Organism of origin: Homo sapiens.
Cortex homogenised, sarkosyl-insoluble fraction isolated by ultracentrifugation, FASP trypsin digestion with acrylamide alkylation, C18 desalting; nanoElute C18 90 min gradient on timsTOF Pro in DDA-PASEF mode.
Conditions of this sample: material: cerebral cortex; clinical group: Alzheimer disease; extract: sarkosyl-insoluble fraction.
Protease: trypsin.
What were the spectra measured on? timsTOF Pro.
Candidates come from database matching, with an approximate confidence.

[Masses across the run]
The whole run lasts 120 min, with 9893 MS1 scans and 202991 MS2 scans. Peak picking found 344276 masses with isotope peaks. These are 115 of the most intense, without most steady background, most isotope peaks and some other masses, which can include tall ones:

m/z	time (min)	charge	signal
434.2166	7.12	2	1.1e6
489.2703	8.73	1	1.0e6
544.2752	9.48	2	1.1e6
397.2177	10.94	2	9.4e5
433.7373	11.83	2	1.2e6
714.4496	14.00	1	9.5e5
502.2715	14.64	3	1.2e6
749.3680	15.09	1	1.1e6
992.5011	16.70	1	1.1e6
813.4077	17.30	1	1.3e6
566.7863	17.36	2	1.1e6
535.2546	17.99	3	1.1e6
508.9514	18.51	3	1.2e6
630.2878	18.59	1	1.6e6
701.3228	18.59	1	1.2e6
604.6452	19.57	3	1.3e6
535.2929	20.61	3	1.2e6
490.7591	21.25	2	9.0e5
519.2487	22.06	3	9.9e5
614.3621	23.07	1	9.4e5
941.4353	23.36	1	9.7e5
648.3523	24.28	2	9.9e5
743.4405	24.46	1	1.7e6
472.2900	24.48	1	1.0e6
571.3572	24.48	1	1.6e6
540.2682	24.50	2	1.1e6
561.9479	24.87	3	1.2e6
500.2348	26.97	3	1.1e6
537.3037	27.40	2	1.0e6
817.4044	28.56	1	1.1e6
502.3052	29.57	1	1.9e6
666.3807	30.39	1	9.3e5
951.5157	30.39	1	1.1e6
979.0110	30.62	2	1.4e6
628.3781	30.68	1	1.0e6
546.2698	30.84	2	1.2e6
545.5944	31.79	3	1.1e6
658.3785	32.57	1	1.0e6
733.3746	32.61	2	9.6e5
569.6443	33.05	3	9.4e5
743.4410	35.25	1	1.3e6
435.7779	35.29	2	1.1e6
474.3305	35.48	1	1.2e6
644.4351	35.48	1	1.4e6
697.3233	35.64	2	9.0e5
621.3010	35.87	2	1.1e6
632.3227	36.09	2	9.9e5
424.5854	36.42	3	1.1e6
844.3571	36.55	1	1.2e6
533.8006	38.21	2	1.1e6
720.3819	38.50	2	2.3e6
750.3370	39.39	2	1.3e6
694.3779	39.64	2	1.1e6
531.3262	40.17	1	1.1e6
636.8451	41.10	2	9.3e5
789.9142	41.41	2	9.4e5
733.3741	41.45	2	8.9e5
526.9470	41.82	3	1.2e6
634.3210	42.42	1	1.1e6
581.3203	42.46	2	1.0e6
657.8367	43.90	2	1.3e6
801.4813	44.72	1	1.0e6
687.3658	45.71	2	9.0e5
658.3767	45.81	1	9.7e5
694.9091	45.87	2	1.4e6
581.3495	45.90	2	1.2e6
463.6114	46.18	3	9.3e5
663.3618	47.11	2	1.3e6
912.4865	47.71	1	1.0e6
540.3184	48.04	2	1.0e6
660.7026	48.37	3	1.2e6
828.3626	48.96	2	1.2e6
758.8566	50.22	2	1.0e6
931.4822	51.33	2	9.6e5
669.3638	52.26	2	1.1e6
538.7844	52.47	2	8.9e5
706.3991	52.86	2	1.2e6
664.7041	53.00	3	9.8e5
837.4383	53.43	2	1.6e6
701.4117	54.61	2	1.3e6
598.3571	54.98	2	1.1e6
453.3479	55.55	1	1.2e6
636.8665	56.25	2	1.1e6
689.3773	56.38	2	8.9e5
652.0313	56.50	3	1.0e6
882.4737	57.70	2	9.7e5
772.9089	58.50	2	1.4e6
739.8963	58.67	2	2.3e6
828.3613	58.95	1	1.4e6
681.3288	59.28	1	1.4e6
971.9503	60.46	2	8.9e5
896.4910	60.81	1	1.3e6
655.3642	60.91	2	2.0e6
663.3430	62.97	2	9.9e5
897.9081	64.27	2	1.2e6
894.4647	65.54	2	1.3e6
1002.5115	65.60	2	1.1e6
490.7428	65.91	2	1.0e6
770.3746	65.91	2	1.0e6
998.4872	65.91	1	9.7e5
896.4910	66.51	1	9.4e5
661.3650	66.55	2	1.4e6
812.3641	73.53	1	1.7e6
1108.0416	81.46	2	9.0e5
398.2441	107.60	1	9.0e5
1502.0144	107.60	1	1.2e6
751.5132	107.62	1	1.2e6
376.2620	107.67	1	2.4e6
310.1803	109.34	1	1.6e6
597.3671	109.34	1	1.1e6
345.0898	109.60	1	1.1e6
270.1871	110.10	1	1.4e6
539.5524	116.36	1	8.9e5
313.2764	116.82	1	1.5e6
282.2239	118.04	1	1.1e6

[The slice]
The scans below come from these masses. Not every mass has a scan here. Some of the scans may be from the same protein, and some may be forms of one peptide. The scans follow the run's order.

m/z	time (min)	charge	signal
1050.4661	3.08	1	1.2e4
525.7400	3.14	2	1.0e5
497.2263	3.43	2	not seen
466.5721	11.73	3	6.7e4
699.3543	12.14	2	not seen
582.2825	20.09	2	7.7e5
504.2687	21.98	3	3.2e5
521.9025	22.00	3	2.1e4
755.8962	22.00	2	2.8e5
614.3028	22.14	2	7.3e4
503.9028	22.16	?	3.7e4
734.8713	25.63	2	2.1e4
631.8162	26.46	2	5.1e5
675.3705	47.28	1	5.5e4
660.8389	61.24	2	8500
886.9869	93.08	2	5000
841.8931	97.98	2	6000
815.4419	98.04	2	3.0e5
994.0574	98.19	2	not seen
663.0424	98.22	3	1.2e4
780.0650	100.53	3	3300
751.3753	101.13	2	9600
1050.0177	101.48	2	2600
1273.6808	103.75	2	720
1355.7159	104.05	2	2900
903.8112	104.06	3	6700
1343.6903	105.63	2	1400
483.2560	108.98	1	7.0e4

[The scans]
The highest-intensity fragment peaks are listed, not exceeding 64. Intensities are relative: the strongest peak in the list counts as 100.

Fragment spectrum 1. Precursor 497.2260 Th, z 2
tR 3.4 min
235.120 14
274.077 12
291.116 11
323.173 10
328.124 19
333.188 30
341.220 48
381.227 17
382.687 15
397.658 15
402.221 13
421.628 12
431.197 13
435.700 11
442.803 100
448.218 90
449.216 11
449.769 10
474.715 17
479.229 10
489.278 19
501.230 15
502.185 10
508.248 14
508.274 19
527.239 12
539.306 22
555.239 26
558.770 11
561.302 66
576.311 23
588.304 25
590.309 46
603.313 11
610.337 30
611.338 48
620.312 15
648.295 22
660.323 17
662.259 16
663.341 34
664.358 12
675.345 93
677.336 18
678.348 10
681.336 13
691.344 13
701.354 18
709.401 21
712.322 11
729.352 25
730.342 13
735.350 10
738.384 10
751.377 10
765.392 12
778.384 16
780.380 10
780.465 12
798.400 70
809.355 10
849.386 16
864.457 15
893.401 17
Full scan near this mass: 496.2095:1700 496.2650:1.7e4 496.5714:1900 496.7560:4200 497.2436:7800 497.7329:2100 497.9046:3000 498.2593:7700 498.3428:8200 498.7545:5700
First choice: SGC(+71.04)NLDSAR
Reliability: 0.99
Source protein: L-lactate dehydrogenase B chain (LDHB, P07195) (or a close relative)
What each peak is: 675.345 y6 | 448.218 y4 | 561.302 y5 | 333.188 y3 | 849.386 y7 | 431.197 y4-17 | 291.116 a3

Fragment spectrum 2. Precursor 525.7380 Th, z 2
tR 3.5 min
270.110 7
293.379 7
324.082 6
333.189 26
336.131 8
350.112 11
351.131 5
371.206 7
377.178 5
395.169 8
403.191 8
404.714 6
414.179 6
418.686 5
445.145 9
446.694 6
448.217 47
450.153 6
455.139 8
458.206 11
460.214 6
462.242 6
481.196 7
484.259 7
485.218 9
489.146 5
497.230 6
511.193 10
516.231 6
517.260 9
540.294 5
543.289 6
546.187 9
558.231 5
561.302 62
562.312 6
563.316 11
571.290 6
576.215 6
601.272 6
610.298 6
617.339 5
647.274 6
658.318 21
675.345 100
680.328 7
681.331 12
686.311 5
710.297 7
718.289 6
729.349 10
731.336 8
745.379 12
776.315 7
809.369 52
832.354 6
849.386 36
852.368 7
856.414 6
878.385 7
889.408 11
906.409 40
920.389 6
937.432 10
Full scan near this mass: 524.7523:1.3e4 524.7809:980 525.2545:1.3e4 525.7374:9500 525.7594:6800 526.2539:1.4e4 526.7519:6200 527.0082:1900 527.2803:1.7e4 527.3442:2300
Compared with scan 1, this peptide measures about 57.02 Da heavier. The peaks in common include that scan's y3, y4, y5, y6 and y7.
First choice: GSGC(+71.04)NLDSAR
Reliability: 0.99
Source protein: L-lactate dehydrogenase B chain (LDHB, P07195) (or a close relative)
What each peak is: 675.345 y6 | 561.302 y5 | 448.217 y4 | 906.409 y8 | 849.386 y7 | 333.189 y3 | 658.318 y6-17 | 543.289 y5-18 | 832.354 y7-17 | 497.230 y9^2 | 718.289 b7

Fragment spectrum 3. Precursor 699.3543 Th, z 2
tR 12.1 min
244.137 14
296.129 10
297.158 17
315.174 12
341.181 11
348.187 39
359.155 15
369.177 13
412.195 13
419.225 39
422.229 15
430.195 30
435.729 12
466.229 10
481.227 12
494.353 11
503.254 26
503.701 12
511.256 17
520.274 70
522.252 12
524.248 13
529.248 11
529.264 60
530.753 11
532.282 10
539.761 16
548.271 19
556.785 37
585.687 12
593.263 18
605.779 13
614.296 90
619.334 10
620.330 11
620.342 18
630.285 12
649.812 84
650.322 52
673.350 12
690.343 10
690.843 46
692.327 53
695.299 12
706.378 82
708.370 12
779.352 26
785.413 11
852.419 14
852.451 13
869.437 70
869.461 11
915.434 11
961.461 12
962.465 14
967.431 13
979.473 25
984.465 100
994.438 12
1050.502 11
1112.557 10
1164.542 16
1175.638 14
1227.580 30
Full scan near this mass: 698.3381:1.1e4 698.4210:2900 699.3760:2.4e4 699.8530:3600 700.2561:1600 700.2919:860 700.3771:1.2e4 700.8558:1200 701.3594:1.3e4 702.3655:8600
First choice: VADKDYSVTANSK
Reliability: 0.99
Source protein: L-lactate dehydrogenase B chain (LDHB, P07195)
What each peak is: 984.465 y9 | 614.296 y11^2 | 649.812 y12^2 | 706.378 y7 | 869.437 y8 | 520.274 y5 | 529.264 b5 | 692.327 b6 | 690.843 precursor-17^2 | 419.225 y4 | 348.187 y3 | 556.785 y10^2 | 430.195 internal ADKD | 1227.580 y11 | 779.352 b7 | 503.254 y5-17 | 979.473 b9 | 548.271 y10-17^2 | 511.256 b5-18 | 1164.542 b11 | 359.155 internal DKD | 852.419 y8-17 | 962.465 b9-17 | 605.779 y11-17^2 | 967.431 y9-17 | 481.227 b9-18^2 | 961.461 b9-18 | 1050.502 b10 | 690.343 precursor-18^2 | 1112.557 y10 | 619.334 y6

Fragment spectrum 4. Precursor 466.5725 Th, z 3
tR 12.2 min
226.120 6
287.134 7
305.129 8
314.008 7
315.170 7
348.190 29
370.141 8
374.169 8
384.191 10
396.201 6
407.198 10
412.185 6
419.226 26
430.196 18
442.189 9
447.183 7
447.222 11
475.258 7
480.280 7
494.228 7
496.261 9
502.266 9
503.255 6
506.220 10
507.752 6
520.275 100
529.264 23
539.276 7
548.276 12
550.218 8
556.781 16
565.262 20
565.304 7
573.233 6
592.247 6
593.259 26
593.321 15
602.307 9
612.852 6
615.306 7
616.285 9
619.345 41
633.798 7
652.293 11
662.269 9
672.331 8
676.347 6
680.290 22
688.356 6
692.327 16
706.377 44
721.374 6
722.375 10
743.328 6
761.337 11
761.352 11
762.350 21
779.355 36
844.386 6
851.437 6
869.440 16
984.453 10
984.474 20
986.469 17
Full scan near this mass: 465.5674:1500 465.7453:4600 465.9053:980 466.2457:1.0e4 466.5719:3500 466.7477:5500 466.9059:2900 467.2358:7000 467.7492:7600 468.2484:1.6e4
Same neutral mass as scan 3, at another charge and at about the same time. The peaks in common include that scan's b7, y3, y4, y5, y6, y7, y8 and y10^2.
First choice: VADKDYSVTANSK
Reliability: 0.99
Source protein: L-lactate dehydrogenase B chain (LDHB, P07195)
What each peak is: 520.275 y5 | 706.377 y7 | 619.345 y6 | 779.355 b7 | 348.190 y3 | 419.226 y4 | 529.264 b5 | 430.196 internal ADKD | 869.440 y8 | 556.781 y10^2 | 692.327 b6 | 548.276 y10-17^2 | 761.352 b7-18 | 502.266 y5-18 | 374.169 internal TANS | 315.170 internal ADK | 494.228 internal KDYS | 287.134 internal TAN | 688.356 y7-18 | 503.255 y5-17 | 851.437 y8-18

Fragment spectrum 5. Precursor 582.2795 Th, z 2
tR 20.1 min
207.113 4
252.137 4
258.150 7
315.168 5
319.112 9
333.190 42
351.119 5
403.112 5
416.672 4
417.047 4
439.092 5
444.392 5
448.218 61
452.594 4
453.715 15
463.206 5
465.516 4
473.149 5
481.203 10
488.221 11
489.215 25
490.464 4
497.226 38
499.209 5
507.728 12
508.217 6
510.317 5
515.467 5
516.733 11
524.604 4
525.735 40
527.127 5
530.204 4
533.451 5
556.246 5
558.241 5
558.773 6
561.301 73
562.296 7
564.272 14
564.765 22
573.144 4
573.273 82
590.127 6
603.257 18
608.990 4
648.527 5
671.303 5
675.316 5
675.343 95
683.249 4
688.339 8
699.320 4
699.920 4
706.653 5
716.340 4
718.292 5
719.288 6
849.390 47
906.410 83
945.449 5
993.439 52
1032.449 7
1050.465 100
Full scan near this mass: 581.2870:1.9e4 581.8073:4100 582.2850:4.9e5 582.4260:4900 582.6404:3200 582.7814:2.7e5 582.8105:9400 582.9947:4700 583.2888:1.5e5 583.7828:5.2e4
Relative to scan 2, the neutral mass is about 113.08 Da heavier. The peaks in common include that scan's y3, y4, y5, y6, y7, y8 and y9^2.
First choice: IGSGC(+71.04)NLDSAR
Reliability: 0.99
Source protein: L-lactate dehydrogenase B chain (LDHB, P07195) (or a close relative)
What each peak is: 1050.465 y10 | 675.343 y6 | 906.410 y8 | 573.273 precursor-18^2 | 561.301 y5 | 448.218 y4 | 993.439 y9 | 849.390 y7 | 333.190 y3 | 525.735 y10^2 | 497.226 y9^2 | 489.215 b5 | 603.257 b6 | 453.715 y8^2 | 488.221 y9-18^2 | 516.733 y10-18^2 | 1032.449 y10-18 | 315.168 b4 | 716.340 b7 | 699.320 b7-17

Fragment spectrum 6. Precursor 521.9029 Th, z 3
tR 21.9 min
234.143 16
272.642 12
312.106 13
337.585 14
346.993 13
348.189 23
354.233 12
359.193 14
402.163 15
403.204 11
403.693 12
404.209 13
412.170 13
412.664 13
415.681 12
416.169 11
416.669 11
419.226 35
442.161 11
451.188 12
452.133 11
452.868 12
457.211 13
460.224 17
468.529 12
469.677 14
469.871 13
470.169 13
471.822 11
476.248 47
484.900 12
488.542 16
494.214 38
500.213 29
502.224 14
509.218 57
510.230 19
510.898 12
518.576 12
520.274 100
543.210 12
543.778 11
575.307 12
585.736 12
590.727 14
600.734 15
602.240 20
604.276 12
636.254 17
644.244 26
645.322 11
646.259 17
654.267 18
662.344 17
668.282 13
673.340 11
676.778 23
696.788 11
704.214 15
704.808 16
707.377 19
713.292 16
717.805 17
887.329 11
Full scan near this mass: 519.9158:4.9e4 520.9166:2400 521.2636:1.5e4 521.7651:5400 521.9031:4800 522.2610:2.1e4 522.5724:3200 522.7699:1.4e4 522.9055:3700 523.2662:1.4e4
First choice: IVADKDYSVTANSK with an iron(III) ion in place of three protons (+52.911 Da) (unlocalised)
Reliability: 0.40
Also possible: anything else (0.60)
Source protein: L-lactate dehydrogenase B chain (LDHB, P07195), if the peptide is right
What each peak is: 520.274 y5 | 419.226 y4 | 348.189 y3 | 234.143 y2 | 452.133 b4

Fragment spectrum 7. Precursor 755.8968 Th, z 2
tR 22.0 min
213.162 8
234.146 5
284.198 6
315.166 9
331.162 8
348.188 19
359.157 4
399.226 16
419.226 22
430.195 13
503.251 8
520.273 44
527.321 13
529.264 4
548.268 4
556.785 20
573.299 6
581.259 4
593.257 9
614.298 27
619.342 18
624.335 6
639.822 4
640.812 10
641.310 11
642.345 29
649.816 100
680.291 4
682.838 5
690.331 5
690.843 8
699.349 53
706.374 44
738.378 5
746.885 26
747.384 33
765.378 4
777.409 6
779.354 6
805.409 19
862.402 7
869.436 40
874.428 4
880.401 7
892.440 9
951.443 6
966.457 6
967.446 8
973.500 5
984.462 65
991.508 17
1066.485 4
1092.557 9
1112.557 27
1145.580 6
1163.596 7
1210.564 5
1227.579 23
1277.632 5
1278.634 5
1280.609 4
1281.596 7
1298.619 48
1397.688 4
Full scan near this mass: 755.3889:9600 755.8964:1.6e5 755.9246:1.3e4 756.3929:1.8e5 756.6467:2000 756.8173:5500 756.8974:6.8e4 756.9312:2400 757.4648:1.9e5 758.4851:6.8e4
Against scan 4, the neutral mass is about 113.08 Da heavier. Shared peaks include scan 4's y3, y4, y5, y6, y7, y8 and y10^2. Shifted by that mass: scan 4's b5 to 642.345 (b6 here), b6 to 805.409 (b7 here), b7 to 892.440 (b8 here).
First choice: IVADKDYSVTANSK
Reliability: 0.99
Source protein: L-lactate dehydrogenase B chain (LDHB, P07195)
What each peak is: 649.816 y12^2 | 984.462 y9 | 699.349 y13^2 | 1298.619 y12 | 520.273 y5 | 706.374 y7 | 869.436 y8 | 747.384 precursor-17^2 | 642.345 b6 | 614.298 y11^2 | 1112.557 y10 | 746.885 precursor-18^2 | 1227.579 y11 | 419.226 y4 | 556.785 y10^2 | 348.188 y3 | 805.409 b7 | 619.342 y6 | 991.508 b9 | 399.226 b4 | 430.195 internal ADKD | 527.321 b5 | 641.310 y12-17^2 | 640.812 y12-18^2 | 1092.557 b10 | 892.440 b8 | 315.166 internal ADK | 967.446 y9-17 | 213.162 b2 | 331.162 y3-17 | 503.251 y5-17 | 690.843 y13-17^2 | 1163.596 b11 | 1281.596 y12-17 | 966.457 y9-18 | 1145.580 b11-18 | 624.335 b6-18 | 777.409 a7 | 284.198 b3 | 573.299 b11-18^2 | 1278.634 b12 iso1 | 973.500 b9-18 | 1277.632 b12 | 1210.564 y11-17 | 234.146 y2 | 682.838 b13^2 | 548.268 y10-17^2 | 359.157 internal DKD | 874.428 b8-18 | 1280.609 y12-18 | 1397.688 y13

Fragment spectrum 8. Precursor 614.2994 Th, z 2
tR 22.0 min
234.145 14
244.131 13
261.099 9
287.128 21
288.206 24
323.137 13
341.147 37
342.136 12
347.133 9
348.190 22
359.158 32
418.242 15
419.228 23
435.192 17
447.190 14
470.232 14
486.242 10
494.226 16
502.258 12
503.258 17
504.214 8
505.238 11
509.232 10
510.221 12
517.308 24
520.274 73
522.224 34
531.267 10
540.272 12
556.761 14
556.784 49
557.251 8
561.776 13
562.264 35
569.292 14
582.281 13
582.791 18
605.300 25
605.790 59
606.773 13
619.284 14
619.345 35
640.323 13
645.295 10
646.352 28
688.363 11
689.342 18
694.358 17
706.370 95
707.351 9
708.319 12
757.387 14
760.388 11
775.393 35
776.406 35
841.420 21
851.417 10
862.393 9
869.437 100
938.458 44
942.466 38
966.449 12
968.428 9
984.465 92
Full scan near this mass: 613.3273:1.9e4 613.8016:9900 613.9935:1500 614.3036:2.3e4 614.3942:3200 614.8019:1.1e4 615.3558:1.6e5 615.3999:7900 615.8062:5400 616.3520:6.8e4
Against scan 3, the neutral mass is about 170.11 Da lighter. The peaks in common include scan 3's y3, y4, y5, y6, y7, y8, y9 and y10^2. Shifted by that mass: that scan's b5 to 359.158 (b3 here), b6 to 522.224 (b4 here).
First choice: DKDYSVTANSK
Reliability: 0.99
Source protein: L-lactate dehydrogenase B chain (LDHB, P07195)
What each peak is: 869.437 y8 | 706.370 y7 | 984.465 y9 | 520.274 y5 | 605.790 precursor-17^2 | 556.784 y10^2 | 341.147 b3-18 | 619.345 y6 | 522.224 b4 | 359.158 b3 | 605.300 precursor-18^2 | 419.228 y4 | 348.190 y3 | 689.342 y7-17 | 494.226 a4 | 234.145 y2 | 244.131 b2 | 502.258 y5-18 | 342.136 b3-17 | 966.449 y9-18 | 708.319 b6 | 688.363 y7-18 | 851.417 y8-18 | 862.393 b8-18 | 504.214 b4-18

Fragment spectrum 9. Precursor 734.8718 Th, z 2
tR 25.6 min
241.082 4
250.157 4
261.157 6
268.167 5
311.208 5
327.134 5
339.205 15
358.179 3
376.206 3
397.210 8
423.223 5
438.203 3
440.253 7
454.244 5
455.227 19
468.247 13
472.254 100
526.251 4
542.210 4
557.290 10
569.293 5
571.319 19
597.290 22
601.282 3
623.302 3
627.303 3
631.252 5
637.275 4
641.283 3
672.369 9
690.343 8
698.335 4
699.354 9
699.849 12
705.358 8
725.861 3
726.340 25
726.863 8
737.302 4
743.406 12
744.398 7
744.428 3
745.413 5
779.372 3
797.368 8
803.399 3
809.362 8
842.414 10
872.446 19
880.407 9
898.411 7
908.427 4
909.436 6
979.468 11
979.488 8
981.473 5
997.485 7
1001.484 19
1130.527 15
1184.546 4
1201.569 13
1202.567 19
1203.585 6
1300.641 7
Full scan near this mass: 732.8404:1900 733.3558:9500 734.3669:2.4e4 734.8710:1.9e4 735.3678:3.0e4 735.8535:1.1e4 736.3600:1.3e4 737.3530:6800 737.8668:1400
First choice: APVAEEEATVPNNK
Reliability: 0.99
Source protein: L-lactate dehydrogenase B chain (LDHB, P07195)
What each peak is: 472.254 y4 | 726.340 b7 | 597.290 b6 | 455.227 y4-17 | 571.319 y5 | 1202.567 y11 iso1 | 1001.484 y9 | 872.446 y8 | 1130.527 y10 | 339.205 b4 | 468.247 b5 | 1201.569 y11 | 699.849 y13^2 iso1 | 743.406 y7 | 979.468 b10-18 | 880.407 b9-18 | 699.354 y13^2 | 672.369 y6 | 690.343 y13-18^2 | 397.210 internal PVAE | 797.368 b8 | 997.485 b10 | 440.253 a5 | 898.411 b9 | 1300.641 y12 | 261.157 y2 | 268.167 b3 | 569.293 a6 | 454.244 y4-18 | 311.208 a4 | 250.157 b3-18 | 1184.546 y11-17 | 526.251 internal PVAEE | 698.335 a7 | 725.861 precursor-18^2 | 358.179 y3-17 | 779.372 b8-18 | 601.282 y11^2

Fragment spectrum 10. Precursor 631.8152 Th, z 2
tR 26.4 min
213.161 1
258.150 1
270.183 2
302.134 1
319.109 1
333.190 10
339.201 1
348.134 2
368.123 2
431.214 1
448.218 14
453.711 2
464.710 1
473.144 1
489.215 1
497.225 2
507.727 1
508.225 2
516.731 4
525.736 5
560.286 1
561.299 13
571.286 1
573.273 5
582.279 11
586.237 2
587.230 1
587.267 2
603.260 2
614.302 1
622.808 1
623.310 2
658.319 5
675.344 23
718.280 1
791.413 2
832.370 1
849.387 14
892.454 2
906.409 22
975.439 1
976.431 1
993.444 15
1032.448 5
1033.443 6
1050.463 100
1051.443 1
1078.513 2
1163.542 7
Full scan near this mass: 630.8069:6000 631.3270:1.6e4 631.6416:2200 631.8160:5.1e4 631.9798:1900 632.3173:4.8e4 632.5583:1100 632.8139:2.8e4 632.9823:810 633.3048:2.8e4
Against scan 5, the neutral mass is about 99.07 Da heavier. Recurring here: that scan's y6, y7, y8, y8^2, y9, y9^2, y10 and y10^2.
First choice: VIGSGC(+71.04)NLDSAR
Reliability: 0.99
Source protein: L-lactate dehydrogenase B chain (LDHB, P07195) (or a close relative)
What each peak is: 1050.463 y10 | 675.344 y6 | 906.409 y8 | 993.444 y9 | 448.218 y4 | 849.387 y7 | 561.299 y5 | 582.279 y11^2 | 333.190 y3 | 1163.542 y11 | 1033.443 y10-17 | 525.736 y10^2 | 573.273 y11-18^2 | 1032.448 y10-18 | 658.319 y6-17 | 516.731 y10-18^2 | 623.310 precursor-17^2 | 497.225 y9^2 | 270.183 b3 | 453.711 y8^2 | 622.808 precursor-18^2 | 339.201 b4-18 | 832.370 y7-17 | 319.109 internal SGC(+71.04) | 213.161 b2 | 976.431 y9-17 | 975.439 y9-18

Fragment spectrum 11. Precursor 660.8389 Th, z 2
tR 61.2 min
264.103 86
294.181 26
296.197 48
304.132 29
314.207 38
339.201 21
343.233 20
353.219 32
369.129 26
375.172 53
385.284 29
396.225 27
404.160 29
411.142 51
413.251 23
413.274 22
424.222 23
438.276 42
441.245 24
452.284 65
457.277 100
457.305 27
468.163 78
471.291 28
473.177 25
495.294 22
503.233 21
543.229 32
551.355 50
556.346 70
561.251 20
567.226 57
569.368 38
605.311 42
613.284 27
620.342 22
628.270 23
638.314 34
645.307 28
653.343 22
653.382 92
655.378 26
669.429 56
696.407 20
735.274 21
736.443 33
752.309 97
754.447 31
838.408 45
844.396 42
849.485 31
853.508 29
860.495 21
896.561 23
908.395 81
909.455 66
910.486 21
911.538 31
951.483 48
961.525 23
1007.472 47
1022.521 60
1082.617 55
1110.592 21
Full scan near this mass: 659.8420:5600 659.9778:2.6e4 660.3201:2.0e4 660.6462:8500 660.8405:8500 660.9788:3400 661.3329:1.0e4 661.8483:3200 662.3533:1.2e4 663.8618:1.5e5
First choice: ITVVGVGQVGM(+15.99)AC(+71.04)
Reliability: 0.99
Source protein: L-lactate dehydrogenase B chain (LDHB, P07195)
What each peak is: 752.309 y7 | 264.103 y2 | 908.395 y9 | 468.163 y4 | 452.284 b5-18 | 567.226 y5 | 375.172 internal VGM(+15.99)A | 411.142 y3 | 551.355 b6-18 | 296.197 b3-18 | 1007.472 y10 | 844.396 y9-64 | 569.368 b6 | 314.207 b3 | 736.443 b8-18 | 754.447 b8 | 404.160 y4-64 | 853.508 b9 | 304.132 internal VGM(+15.99) | 385.284 a4 | 413.274 b4 | 1110.592 b12-18 | 735.274 y7-17 | 503.233 y5-64

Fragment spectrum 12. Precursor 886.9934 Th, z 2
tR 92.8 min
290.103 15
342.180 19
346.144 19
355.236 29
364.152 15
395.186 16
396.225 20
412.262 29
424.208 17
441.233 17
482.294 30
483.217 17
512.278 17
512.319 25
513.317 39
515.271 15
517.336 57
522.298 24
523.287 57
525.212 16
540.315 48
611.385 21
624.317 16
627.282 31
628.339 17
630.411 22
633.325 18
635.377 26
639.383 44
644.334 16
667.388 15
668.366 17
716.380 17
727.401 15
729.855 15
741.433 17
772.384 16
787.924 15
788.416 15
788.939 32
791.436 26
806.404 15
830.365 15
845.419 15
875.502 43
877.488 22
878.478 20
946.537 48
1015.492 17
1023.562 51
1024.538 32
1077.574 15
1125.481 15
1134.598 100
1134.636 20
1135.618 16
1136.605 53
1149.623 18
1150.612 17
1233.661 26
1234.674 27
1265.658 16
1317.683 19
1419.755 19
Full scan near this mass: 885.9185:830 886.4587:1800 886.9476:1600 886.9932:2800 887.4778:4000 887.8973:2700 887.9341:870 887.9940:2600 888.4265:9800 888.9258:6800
First choice: VVGVGQVGMAC(+71.04)AISILGK
Reliability: 0.99
Source protein: L-lactate dehydrogenase B chain (LDHB, P07195)
What each peak is: 1134.598 y11 | 517.336 y5 | 523.287 b6-17 | 540.315 b6 | 946.537 y9 | 639.383 b7 | 875.502 y8 | 412.262 b5 | 355.236 b4 | 1234.674 y12 iso1 | 1233.661 y12 | 512.319 a6 | 522.298 b6-18 | 630.411 y6 | 611.385 a7 | 878.478 precursor-17^2 | 342.180 internal GVGQ | 787.924 y16^2 | 1077.574 y10

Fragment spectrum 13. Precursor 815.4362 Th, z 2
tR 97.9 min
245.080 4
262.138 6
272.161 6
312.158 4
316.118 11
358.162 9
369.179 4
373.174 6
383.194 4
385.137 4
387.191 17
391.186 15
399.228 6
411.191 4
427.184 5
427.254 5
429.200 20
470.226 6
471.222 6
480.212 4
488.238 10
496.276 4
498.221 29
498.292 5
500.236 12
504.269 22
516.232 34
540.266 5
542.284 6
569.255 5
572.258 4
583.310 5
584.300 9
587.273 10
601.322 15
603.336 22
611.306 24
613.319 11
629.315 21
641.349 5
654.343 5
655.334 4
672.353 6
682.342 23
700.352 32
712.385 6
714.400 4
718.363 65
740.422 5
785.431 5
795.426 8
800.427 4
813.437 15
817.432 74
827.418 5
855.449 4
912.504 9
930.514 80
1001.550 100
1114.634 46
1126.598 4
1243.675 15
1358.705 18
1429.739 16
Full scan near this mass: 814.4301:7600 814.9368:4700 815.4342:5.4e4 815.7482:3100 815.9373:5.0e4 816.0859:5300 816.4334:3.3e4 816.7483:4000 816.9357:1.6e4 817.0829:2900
First choice: SLADELALVDVLEDK
Reliability: 0.99
Source protein: L-lactate dehydrogenase B chain (LDHB, P07195)
What each peak is: 1001.550 y9 | 930.514 y8 | 817.432 y7 | 718.363 y6 | 1114.634 y10 | 516.232 b5 | 700.352 b7 | 498.221 b5-18 | 611.306 b6-18 | 682.342 b7-18 | 603.336 y5 | 504.269 y4 | 629.315 b6 | 429.200 internal LADE | 1358.705 y12 | 387.191 b4 | 1429.739 y13 | 601.322 a6 | 391.186 y3 | 813.437 b8 | 1243.675 y11 | 488.238 a5 | 912.504 b9 | 358.162 internal DEL | 795.426 b8-18 | 672.353 a7 | 272.161 b3 | 399.228 internal ALVD | 373.174 y3-18 | 262.138 y2 | 427.254 internal ELAL | 1126.598 b11 | 369.179 b4-18

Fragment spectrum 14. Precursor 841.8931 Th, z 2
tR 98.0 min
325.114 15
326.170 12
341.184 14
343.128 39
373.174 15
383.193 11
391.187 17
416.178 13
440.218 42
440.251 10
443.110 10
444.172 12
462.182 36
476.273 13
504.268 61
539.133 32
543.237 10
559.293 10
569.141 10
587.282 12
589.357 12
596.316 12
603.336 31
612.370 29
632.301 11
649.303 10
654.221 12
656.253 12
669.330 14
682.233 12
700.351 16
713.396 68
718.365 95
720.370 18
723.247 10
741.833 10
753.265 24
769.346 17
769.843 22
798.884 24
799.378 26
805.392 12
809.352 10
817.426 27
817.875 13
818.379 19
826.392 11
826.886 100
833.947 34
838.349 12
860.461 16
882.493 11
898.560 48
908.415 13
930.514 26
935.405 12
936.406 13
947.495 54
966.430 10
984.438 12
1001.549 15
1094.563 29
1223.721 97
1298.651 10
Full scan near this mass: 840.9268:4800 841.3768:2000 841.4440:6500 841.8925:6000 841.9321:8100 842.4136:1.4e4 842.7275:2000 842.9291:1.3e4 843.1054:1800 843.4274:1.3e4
Relative to scan 13, the neutral mass is about 52.91 Da heavier. Recurring here: that scan's y3, y4, y5, y6, y7, y8 and y9. Shifted by that mass: scan 13's b5 to 569.141, b6 to 682.233, b7 to 753.265.
First choice: SLADELALVDVLEDK + an iron(III) ion in place of three protons (+52.911 Da) (site open)
Reliability: 0.90
Source protein: L-lactate dehydrogenase B chain (LDHB, P07195)
What each peak is: 718.365 y6 | 504.268 y4 | 603.336 y5 | 817.426 y7 | 930.514 y8 | 753.265 b7 | 391.187 y3 | 700.351 y6-18 | 373.174 y3-18 | 1001.549 y9 | 682.233 b6 | 741.833 y13^2 | 569.141 b5

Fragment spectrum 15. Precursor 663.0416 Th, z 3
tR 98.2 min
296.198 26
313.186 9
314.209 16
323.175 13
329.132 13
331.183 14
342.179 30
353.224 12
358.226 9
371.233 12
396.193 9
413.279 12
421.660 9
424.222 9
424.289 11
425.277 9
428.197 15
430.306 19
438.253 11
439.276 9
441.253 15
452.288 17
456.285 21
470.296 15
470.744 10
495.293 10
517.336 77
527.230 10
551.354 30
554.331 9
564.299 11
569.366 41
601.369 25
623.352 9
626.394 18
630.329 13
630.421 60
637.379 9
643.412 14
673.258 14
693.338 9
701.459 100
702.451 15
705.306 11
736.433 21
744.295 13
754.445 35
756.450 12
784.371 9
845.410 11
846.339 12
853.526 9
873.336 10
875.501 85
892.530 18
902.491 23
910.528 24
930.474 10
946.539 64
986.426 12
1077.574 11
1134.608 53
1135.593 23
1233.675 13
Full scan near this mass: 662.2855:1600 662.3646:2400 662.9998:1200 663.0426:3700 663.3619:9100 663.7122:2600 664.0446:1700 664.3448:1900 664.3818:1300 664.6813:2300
Against scan 12, the neutral mass is about 214.13 Da heavier. Shared peaks include scan 12's y5, y6, y8, y9, y10, y11 and y12. Shifted by that mass: that scan's b4 to 569.366 (b6 here), b5 to 626.394 (b7 here), b6 to 754.445 (b8 here), b7 to 853.526 (b9 here).
First choice: ITVVGVGQVGMAC(+71.04)AISILGK
Reliability: 0.99
Source protein: L-lactate dehydrogenase B chain (LDHB, P07195)
What each peak is: 701.459 y7 | 875.501 y8 | 517.336 y5 | 946.539 y9 | 630.421 y6 | 1134.608 y11 | 569.366 b6 | 754.445 b8 | 551.354 b6-18 | 342.179 internal GVGQ | 296.198 b3-18 | 910.528 b10 | 736.433 b8-18 | 430.306 y4 | 626.394 b7 | 892.530 b10-18 | 452.288 b5-18 | 314.209 b3 | 470.296 b5 | 1233.675 y12 | 413.279 b4 | 371.233 internal SILG | 438.253 y8^2 | 1077.574 y10 | 853.526 b9 | 313.186 internal VGVG

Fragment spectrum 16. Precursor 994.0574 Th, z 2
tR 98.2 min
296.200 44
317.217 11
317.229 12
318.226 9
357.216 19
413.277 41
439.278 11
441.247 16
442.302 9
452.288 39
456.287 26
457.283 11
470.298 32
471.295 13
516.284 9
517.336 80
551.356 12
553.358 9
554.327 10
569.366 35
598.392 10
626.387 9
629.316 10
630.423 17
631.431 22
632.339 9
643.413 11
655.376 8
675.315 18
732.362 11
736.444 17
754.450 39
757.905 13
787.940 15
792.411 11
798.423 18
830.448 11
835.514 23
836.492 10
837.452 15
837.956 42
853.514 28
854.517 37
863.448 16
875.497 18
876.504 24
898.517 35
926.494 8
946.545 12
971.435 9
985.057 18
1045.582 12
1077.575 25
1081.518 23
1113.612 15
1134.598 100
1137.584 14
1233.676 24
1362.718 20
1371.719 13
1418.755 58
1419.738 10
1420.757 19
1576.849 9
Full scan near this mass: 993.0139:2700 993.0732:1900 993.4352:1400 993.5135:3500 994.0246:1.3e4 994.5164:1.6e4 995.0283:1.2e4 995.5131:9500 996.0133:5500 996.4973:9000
Same neutral mass as scan 15, in a different charge state and at about the same time. The peaks in common include scan 15's b9, y5, y6, y8, y9, y10, y11 and y12.
First choice: ITVVGVGQVGMAC(+71.04)AISILGK
Reliability: 0.99
Source protein: L-lactate dehydrogenase B chain (LDHB, P07195)
What each peak is: 1134.598 y11 | 517.336 y5 | 1418.755 y14 | 296.200 b3-18 | 413.277 b4 | 452.288 b5-18 | 754.450 b8 | 569.366 b6 | 470.298 b5 | 853.514 b9 | 1077.575 y10 | 1233.676 y12 | 835.514 b9-18 | 357.216 internal TVVG | 985.057 precursor-18^2 | 875.497 y8 | 630.423 y6 | 736.444 b8-18 | 837.452 y17^2 | 551.356 b6-18 | 946.545 y9 | 317.217 y3 | 836.492 b9-17 | 598.392 a7 | 626.387 b7 | 442.302 a5

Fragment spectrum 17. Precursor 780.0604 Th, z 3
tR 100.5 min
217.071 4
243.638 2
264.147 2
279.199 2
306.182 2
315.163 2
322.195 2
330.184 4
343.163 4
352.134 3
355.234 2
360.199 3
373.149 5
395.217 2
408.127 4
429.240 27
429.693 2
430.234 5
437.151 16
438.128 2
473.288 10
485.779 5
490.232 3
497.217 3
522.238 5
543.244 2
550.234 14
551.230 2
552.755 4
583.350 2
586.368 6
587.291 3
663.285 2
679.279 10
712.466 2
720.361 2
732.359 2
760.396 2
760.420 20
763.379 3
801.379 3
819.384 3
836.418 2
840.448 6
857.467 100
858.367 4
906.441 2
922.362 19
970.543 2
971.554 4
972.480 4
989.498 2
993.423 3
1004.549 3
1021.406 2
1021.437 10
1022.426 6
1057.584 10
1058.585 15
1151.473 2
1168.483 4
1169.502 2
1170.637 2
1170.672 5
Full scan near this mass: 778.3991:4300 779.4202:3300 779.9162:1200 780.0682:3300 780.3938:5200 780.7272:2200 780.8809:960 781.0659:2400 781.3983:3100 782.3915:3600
First choice: (+27.99)-GMYGIENEVFLSLPC(+71.04)ILNAR
Reliability: 0.85
Also possible: anything else (0.15)
Source protein: L-lactate dehydrogenase B chain (LDHB, P07195)
What each peak is: 857.467 y7 | 429.240 y7^2 | 760.420 y6 | 922.362 b8 | 437.151 b4 | 550.234 b5 | 1057.584 y9 | 473.288 y4 | 1021.437 b9 | 679.279 b6 | 840.448 y7-17 | 586.368 y5 | 522.238 a5 | 1170.672 y10 | 485.779 y8^2 | 1168.483 b10 | 343.163 internal NEV | 352.134 a3 | 360.199 y3 | 490.232 internal NEVF | 1151.473 b10-17 | 970.543 y8

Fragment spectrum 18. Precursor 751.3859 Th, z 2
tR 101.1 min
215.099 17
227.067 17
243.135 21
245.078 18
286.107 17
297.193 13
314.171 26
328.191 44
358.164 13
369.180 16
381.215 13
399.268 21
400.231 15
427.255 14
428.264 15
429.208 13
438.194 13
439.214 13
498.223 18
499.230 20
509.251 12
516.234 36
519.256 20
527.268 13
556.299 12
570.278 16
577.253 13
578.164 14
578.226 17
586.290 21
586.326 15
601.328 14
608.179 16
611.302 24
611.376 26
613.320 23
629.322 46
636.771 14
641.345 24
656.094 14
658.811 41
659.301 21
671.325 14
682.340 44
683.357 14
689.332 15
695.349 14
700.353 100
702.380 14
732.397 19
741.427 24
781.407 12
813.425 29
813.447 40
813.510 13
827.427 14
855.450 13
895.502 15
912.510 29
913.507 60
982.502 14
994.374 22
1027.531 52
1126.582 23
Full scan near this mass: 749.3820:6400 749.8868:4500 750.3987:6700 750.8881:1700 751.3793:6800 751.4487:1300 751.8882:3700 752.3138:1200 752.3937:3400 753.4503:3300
Against scan 13, this peptide measures about 128.10 Da lighter. The peaks in common include that scan's b5, b6, b7, b8, b9 and b11. Shifted by that mass: scan 13's y7 to 689.332 (y6 here).
First choice: SLADELALVDVLED
Reliability: 0.99
Source protein: L-lactate dehydrogenase B chain (LDHB, P07195)
What each peak is: 700.353 b7 | 1027.531 b10 | 629.322 b6 | 682.340 b7-18 | 516.234 b5 | 813.425 b8 | 912.510 b9 | 314.171 internal ELA | 611.302 b6-18 | 1126.582 b11 | 245.078 y2-18 | 498.223 b5-18 | 369.180 b4-18 | 689.332 y6 | 427.255 internal ELAL | 671.325 y6-18 | 358.164 y3-18 | 855.450 y8-18

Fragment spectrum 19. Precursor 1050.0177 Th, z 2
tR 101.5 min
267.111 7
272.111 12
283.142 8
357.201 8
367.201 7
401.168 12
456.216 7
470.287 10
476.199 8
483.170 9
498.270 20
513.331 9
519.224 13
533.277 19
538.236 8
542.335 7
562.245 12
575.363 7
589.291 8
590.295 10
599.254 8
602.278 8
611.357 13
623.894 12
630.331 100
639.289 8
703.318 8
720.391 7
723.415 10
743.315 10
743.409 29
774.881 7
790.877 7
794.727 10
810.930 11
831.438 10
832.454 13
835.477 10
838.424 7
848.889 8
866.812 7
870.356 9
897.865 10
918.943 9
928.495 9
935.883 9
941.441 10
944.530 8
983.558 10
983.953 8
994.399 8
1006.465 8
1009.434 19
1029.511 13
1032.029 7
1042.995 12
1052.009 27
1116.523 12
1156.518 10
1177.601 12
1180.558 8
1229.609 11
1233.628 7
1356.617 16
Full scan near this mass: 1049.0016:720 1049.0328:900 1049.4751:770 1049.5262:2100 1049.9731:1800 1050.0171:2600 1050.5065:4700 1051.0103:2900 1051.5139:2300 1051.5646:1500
First choice: GM(+15.99)YGIENEVFLSLPC(+71.04)ILN
Reliability: 0.85
Also possible: anything else (0.15)
Source protein: L-lactate dehydrogenase B chain (LDHB, P07195)
What each peak is: 630.331 y5 | 743.409 y6 | 533.277 y4 | 1009.434 b9 | 1356.617 b12 | 538.236 b5

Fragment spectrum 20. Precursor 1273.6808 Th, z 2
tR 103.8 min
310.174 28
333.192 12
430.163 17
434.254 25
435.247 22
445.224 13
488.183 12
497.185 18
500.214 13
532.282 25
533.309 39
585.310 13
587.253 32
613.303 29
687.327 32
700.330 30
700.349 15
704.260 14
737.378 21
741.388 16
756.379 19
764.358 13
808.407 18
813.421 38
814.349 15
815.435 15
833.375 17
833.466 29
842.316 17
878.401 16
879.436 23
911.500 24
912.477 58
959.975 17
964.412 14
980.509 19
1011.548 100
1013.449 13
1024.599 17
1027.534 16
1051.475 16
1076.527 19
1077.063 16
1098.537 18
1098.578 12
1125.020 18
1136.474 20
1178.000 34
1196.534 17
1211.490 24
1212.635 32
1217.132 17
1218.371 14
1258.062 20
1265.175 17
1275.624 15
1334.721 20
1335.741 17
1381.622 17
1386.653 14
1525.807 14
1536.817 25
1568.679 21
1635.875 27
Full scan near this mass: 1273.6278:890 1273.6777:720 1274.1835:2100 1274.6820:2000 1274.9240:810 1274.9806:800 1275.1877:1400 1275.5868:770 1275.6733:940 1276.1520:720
First choice: SPDC(+71.04)IIIVVSNPVDILTYVTWK
Reliability: 0.25
Also possible: PSDC(+71.04)IIIVVSNPVDILTYVTWK (0.10); anything else (0.65)
Two adjacent residues could be the other way round.
Source protein: L-lactate dehydrogenase B chain (LDHB, P07195), if the peptide is right
What each peak is for the leading candidate: 1011.548 b9 | 912.477 b8 | 533.309 y4 | 813.421 b7 | 587.253 b5 | 1212.635 b11 | 700.330 b6 | 613.303 internal PDC(+71.04)II | 1334.721 y11 | 1265.175 precursor-17^2 | 500.214 internal PDC(+71.04)I | 333.192 y2 | 1098.578 b10

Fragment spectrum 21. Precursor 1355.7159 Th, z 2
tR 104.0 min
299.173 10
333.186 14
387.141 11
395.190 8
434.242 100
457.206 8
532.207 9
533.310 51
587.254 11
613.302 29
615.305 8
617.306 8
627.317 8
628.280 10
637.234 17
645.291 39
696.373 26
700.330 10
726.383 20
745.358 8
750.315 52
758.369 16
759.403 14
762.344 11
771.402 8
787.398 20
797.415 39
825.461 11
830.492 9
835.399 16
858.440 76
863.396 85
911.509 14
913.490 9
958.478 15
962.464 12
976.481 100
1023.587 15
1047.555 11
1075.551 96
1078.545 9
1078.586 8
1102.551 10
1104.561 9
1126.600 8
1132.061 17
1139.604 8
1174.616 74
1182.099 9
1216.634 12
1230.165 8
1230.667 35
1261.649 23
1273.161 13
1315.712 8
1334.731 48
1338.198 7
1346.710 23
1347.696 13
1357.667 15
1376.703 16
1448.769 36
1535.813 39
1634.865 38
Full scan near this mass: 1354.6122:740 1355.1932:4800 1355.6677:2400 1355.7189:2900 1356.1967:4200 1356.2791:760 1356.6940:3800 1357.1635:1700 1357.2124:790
First choice: YSPDC(+71.04)IIIVVSNPVDILTYVTWK isolated at M+1
Reliability: 0.90
Source protein: L-lactate dehydrogenase B chain (LDHB, P07195)
What each peak is: 434.242 y3 | 976.481 b8 | 1075.551 b9 | 863.396 b7 | 1174.616 b10 | 750.315 b6 | 533.310 y4 | 1334.731 y11 | 1535.813 y13 | 797.415 y6 | 1634.865 y14 | 1448.769 y12 | 1230.667 y21^2 iso1 | 613.302 internal PDC(+71.04)II | 696.373 y5 | 1346.710 precursor-17^2 | 1261.649 b11 | 726.383 internal PDC(+71.04)III | 637.234 b5 | 835.399 a7 | 1357.667 b12-18 | 1023.587 y8 | 958.478 b8-18 | 333.186 y2 | 759.403 y13-18^2 | 1047.555 a9 | 1230.165 y21^2

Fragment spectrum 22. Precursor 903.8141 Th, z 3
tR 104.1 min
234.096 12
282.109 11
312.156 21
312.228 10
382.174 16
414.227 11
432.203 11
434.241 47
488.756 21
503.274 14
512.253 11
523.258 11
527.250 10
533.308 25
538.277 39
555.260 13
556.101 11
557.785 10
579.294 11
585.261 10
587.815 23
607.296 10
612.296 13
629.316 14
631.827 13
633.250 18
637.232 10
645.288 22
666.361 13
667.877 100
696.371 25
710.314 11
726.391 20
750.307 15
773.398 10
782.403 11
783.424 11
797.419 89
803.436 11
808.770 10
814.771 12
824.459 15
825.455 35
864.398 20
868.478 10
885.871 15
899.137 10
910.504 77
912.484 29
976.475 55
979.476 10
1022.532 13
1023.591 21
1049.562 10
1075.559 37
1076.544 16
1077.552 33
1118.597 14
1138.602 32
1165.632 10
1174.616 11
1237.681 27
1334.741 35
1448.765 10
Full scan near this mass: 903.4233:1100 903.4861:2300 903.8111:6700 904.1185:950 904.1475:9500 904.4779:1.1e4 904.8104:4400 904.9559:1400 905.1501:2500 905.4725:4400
First choice: YSPDC(+71.04)IIIVVSNPVDILTYVTWK
Reliability: 0.99
Source protein: L-lactate dehydrogenase B chain (LDHB, P07195)
What each peak is: 667.877 y11^2 | 797.419 y6 | 910.504 y7 | 976.475 b8 | 434.241 y3 | 1075.559 b9 | 1334.741 y11 | 1138.602 y9 | 1237.681 y10 | 533.308 y4 | 696.371 y5 | 312.156 internal PVD | 1023.591 y8 | 750.307 b6 | 1174.616 b10 | 637.232 b5 | 312.228 internal IVV | 1448.765 y12

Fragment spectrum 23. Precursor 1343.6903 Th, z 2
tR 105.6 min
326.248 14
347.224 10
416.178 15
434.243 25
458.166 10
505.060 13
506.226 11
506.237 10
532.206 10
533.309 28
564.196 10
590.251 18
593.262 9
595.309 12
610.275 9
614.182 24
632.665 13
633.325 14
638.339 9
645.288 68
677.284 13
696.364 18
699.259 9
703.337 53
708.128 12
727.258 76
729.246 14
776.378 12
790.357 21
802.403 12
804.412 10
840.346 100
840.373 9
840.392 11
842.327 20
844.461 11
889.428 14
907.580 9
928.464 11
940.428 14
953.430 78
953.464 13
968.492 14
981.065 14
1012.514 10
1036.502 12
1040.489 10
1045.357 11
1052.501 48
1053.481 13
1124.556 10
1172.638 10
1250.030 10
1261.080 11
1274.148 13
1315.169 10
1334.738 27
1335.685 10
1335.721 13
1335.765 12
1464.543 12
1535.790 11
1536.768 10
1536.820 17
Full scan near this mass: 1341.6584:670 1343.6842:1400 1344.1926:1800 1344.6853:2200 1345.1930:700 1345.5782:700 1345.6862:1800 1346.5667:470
First choice: YSPDC(+47.98)IIIVVSNPVDILTYVTWK
Reliability: 0.35
Also possible: anything else (0.65)
Source protein: L-lactate dehydrogenase B chain (LDHB, P07195), if the peptide is right
What each peak is: 840.346 b7 | 953.430 b8 | 727.258 b6 | 703.337 internal PDC(+47.98)III | 1052.501 b9 | 533.309 y4 | 1334.738 y11 | 434.243 y3 | 614.182 b5 | 590.251 internal PDC(+47.98)II | 696.364 y5 | 1535.790 y13

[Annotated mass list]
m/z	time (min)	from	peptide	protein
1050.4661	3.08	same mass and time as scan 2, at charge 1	GSGC(+71.04)NLDSAR	LDHB (or a close relative)
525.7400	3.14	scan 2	GSGC(+71.04)NLDSAR	LDHB (or a close relative)
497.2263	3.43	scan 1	SGC(+71.04)NLDSAR	LDHB (or a close relative)
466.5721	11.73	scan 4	VADKDYSVTANSK	LDHB
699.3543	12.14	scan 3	VADKDYSVTANSK	LDHB
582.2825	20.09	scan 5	IGSGC(+71.04)NLDSAR	LDHB (or a close relative)
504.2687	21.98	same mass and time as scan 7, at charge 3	IVADKDYSVTANSK	LDHB
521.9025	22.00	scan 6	IVADKDYSVTANSK and an iron(III) ion in place of three protons (+52.911 Da), position not fixed by the fragments (only a guess)	LDHB, if the peptide is right
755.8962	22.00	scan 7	IVADKDYSVTANSK	LDHB
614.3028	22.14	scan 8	DKDYSVTANSK	LDHB
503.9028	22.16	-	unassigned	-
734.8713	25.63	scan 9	APVAEEEATVPNNK	LDHB
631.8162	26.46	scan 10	VIGSGC(+71.04)NLDSAR	LDHB (or a close relative)
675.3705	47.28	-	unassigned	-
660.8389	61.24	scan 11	ITVVGVGQVGM(+15.99)AC(+71.04)	LDHB
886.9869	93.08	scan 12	VVGVGQVGMAC(+71.04)AISILGK	LDHB
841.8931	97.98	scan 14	SLADELALVDVLEDK with an iron(III) ion in place of three protons (+52.911 Da); the site is not settled	LDHB
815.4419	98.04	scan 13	SLADELALVDVLEDK	LDHB
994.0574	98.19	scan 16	ITVVGVGQVGMAC(+71.04)AISILGK	LDHB
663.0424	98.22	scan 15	ITVVGVGQVGMAC(+71.04)AISILGK	LDHB
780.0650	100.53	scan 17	(+27.99)-GMYGIENEVFLSLPC(+71.04)ILNAR	LDHB
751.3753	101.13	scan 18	SLADELALVDVLED	LDHB
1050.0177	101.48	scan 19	GM(+15.99)YGIENEVFLSLPC(+71.04)ILN	LDHB
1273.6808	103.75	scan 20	SPDC(+71.04)IIIVVSNPVDILTYVTWK (only a guess)	LDHB, if the peptide is right
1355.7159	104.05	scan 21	YSPDC(+71.04)IIIVVSNPVDILTYVTWK isolated at M+1	LDHB
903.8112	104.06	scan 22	YSPDC(+71.04)IIIVVSNPVDILTYVTWK	LDHB
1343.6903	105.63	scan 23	YSPDC(+47.98)IIIVVSNPVDILTYVTWK (only a guess)	LDHB, if the peptide is right
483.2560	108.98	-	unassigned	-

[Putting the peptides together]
- Scans 1, 2, 3, 4, 5, 7, 8, 9, 10, 11, 12, 13, 14, 15, 16, 17, 18, 19, 21 and 22: 16 peptides of L-lactate dehydrogenase B chain (LDHB, P07195). These scans cover residues 10-58, 78-91, 128-150, 159-170 and 280-299 of its 334 residues. 4 of the peptides could also come from a close relative. Scans 6, 20 and 23 may belong here too.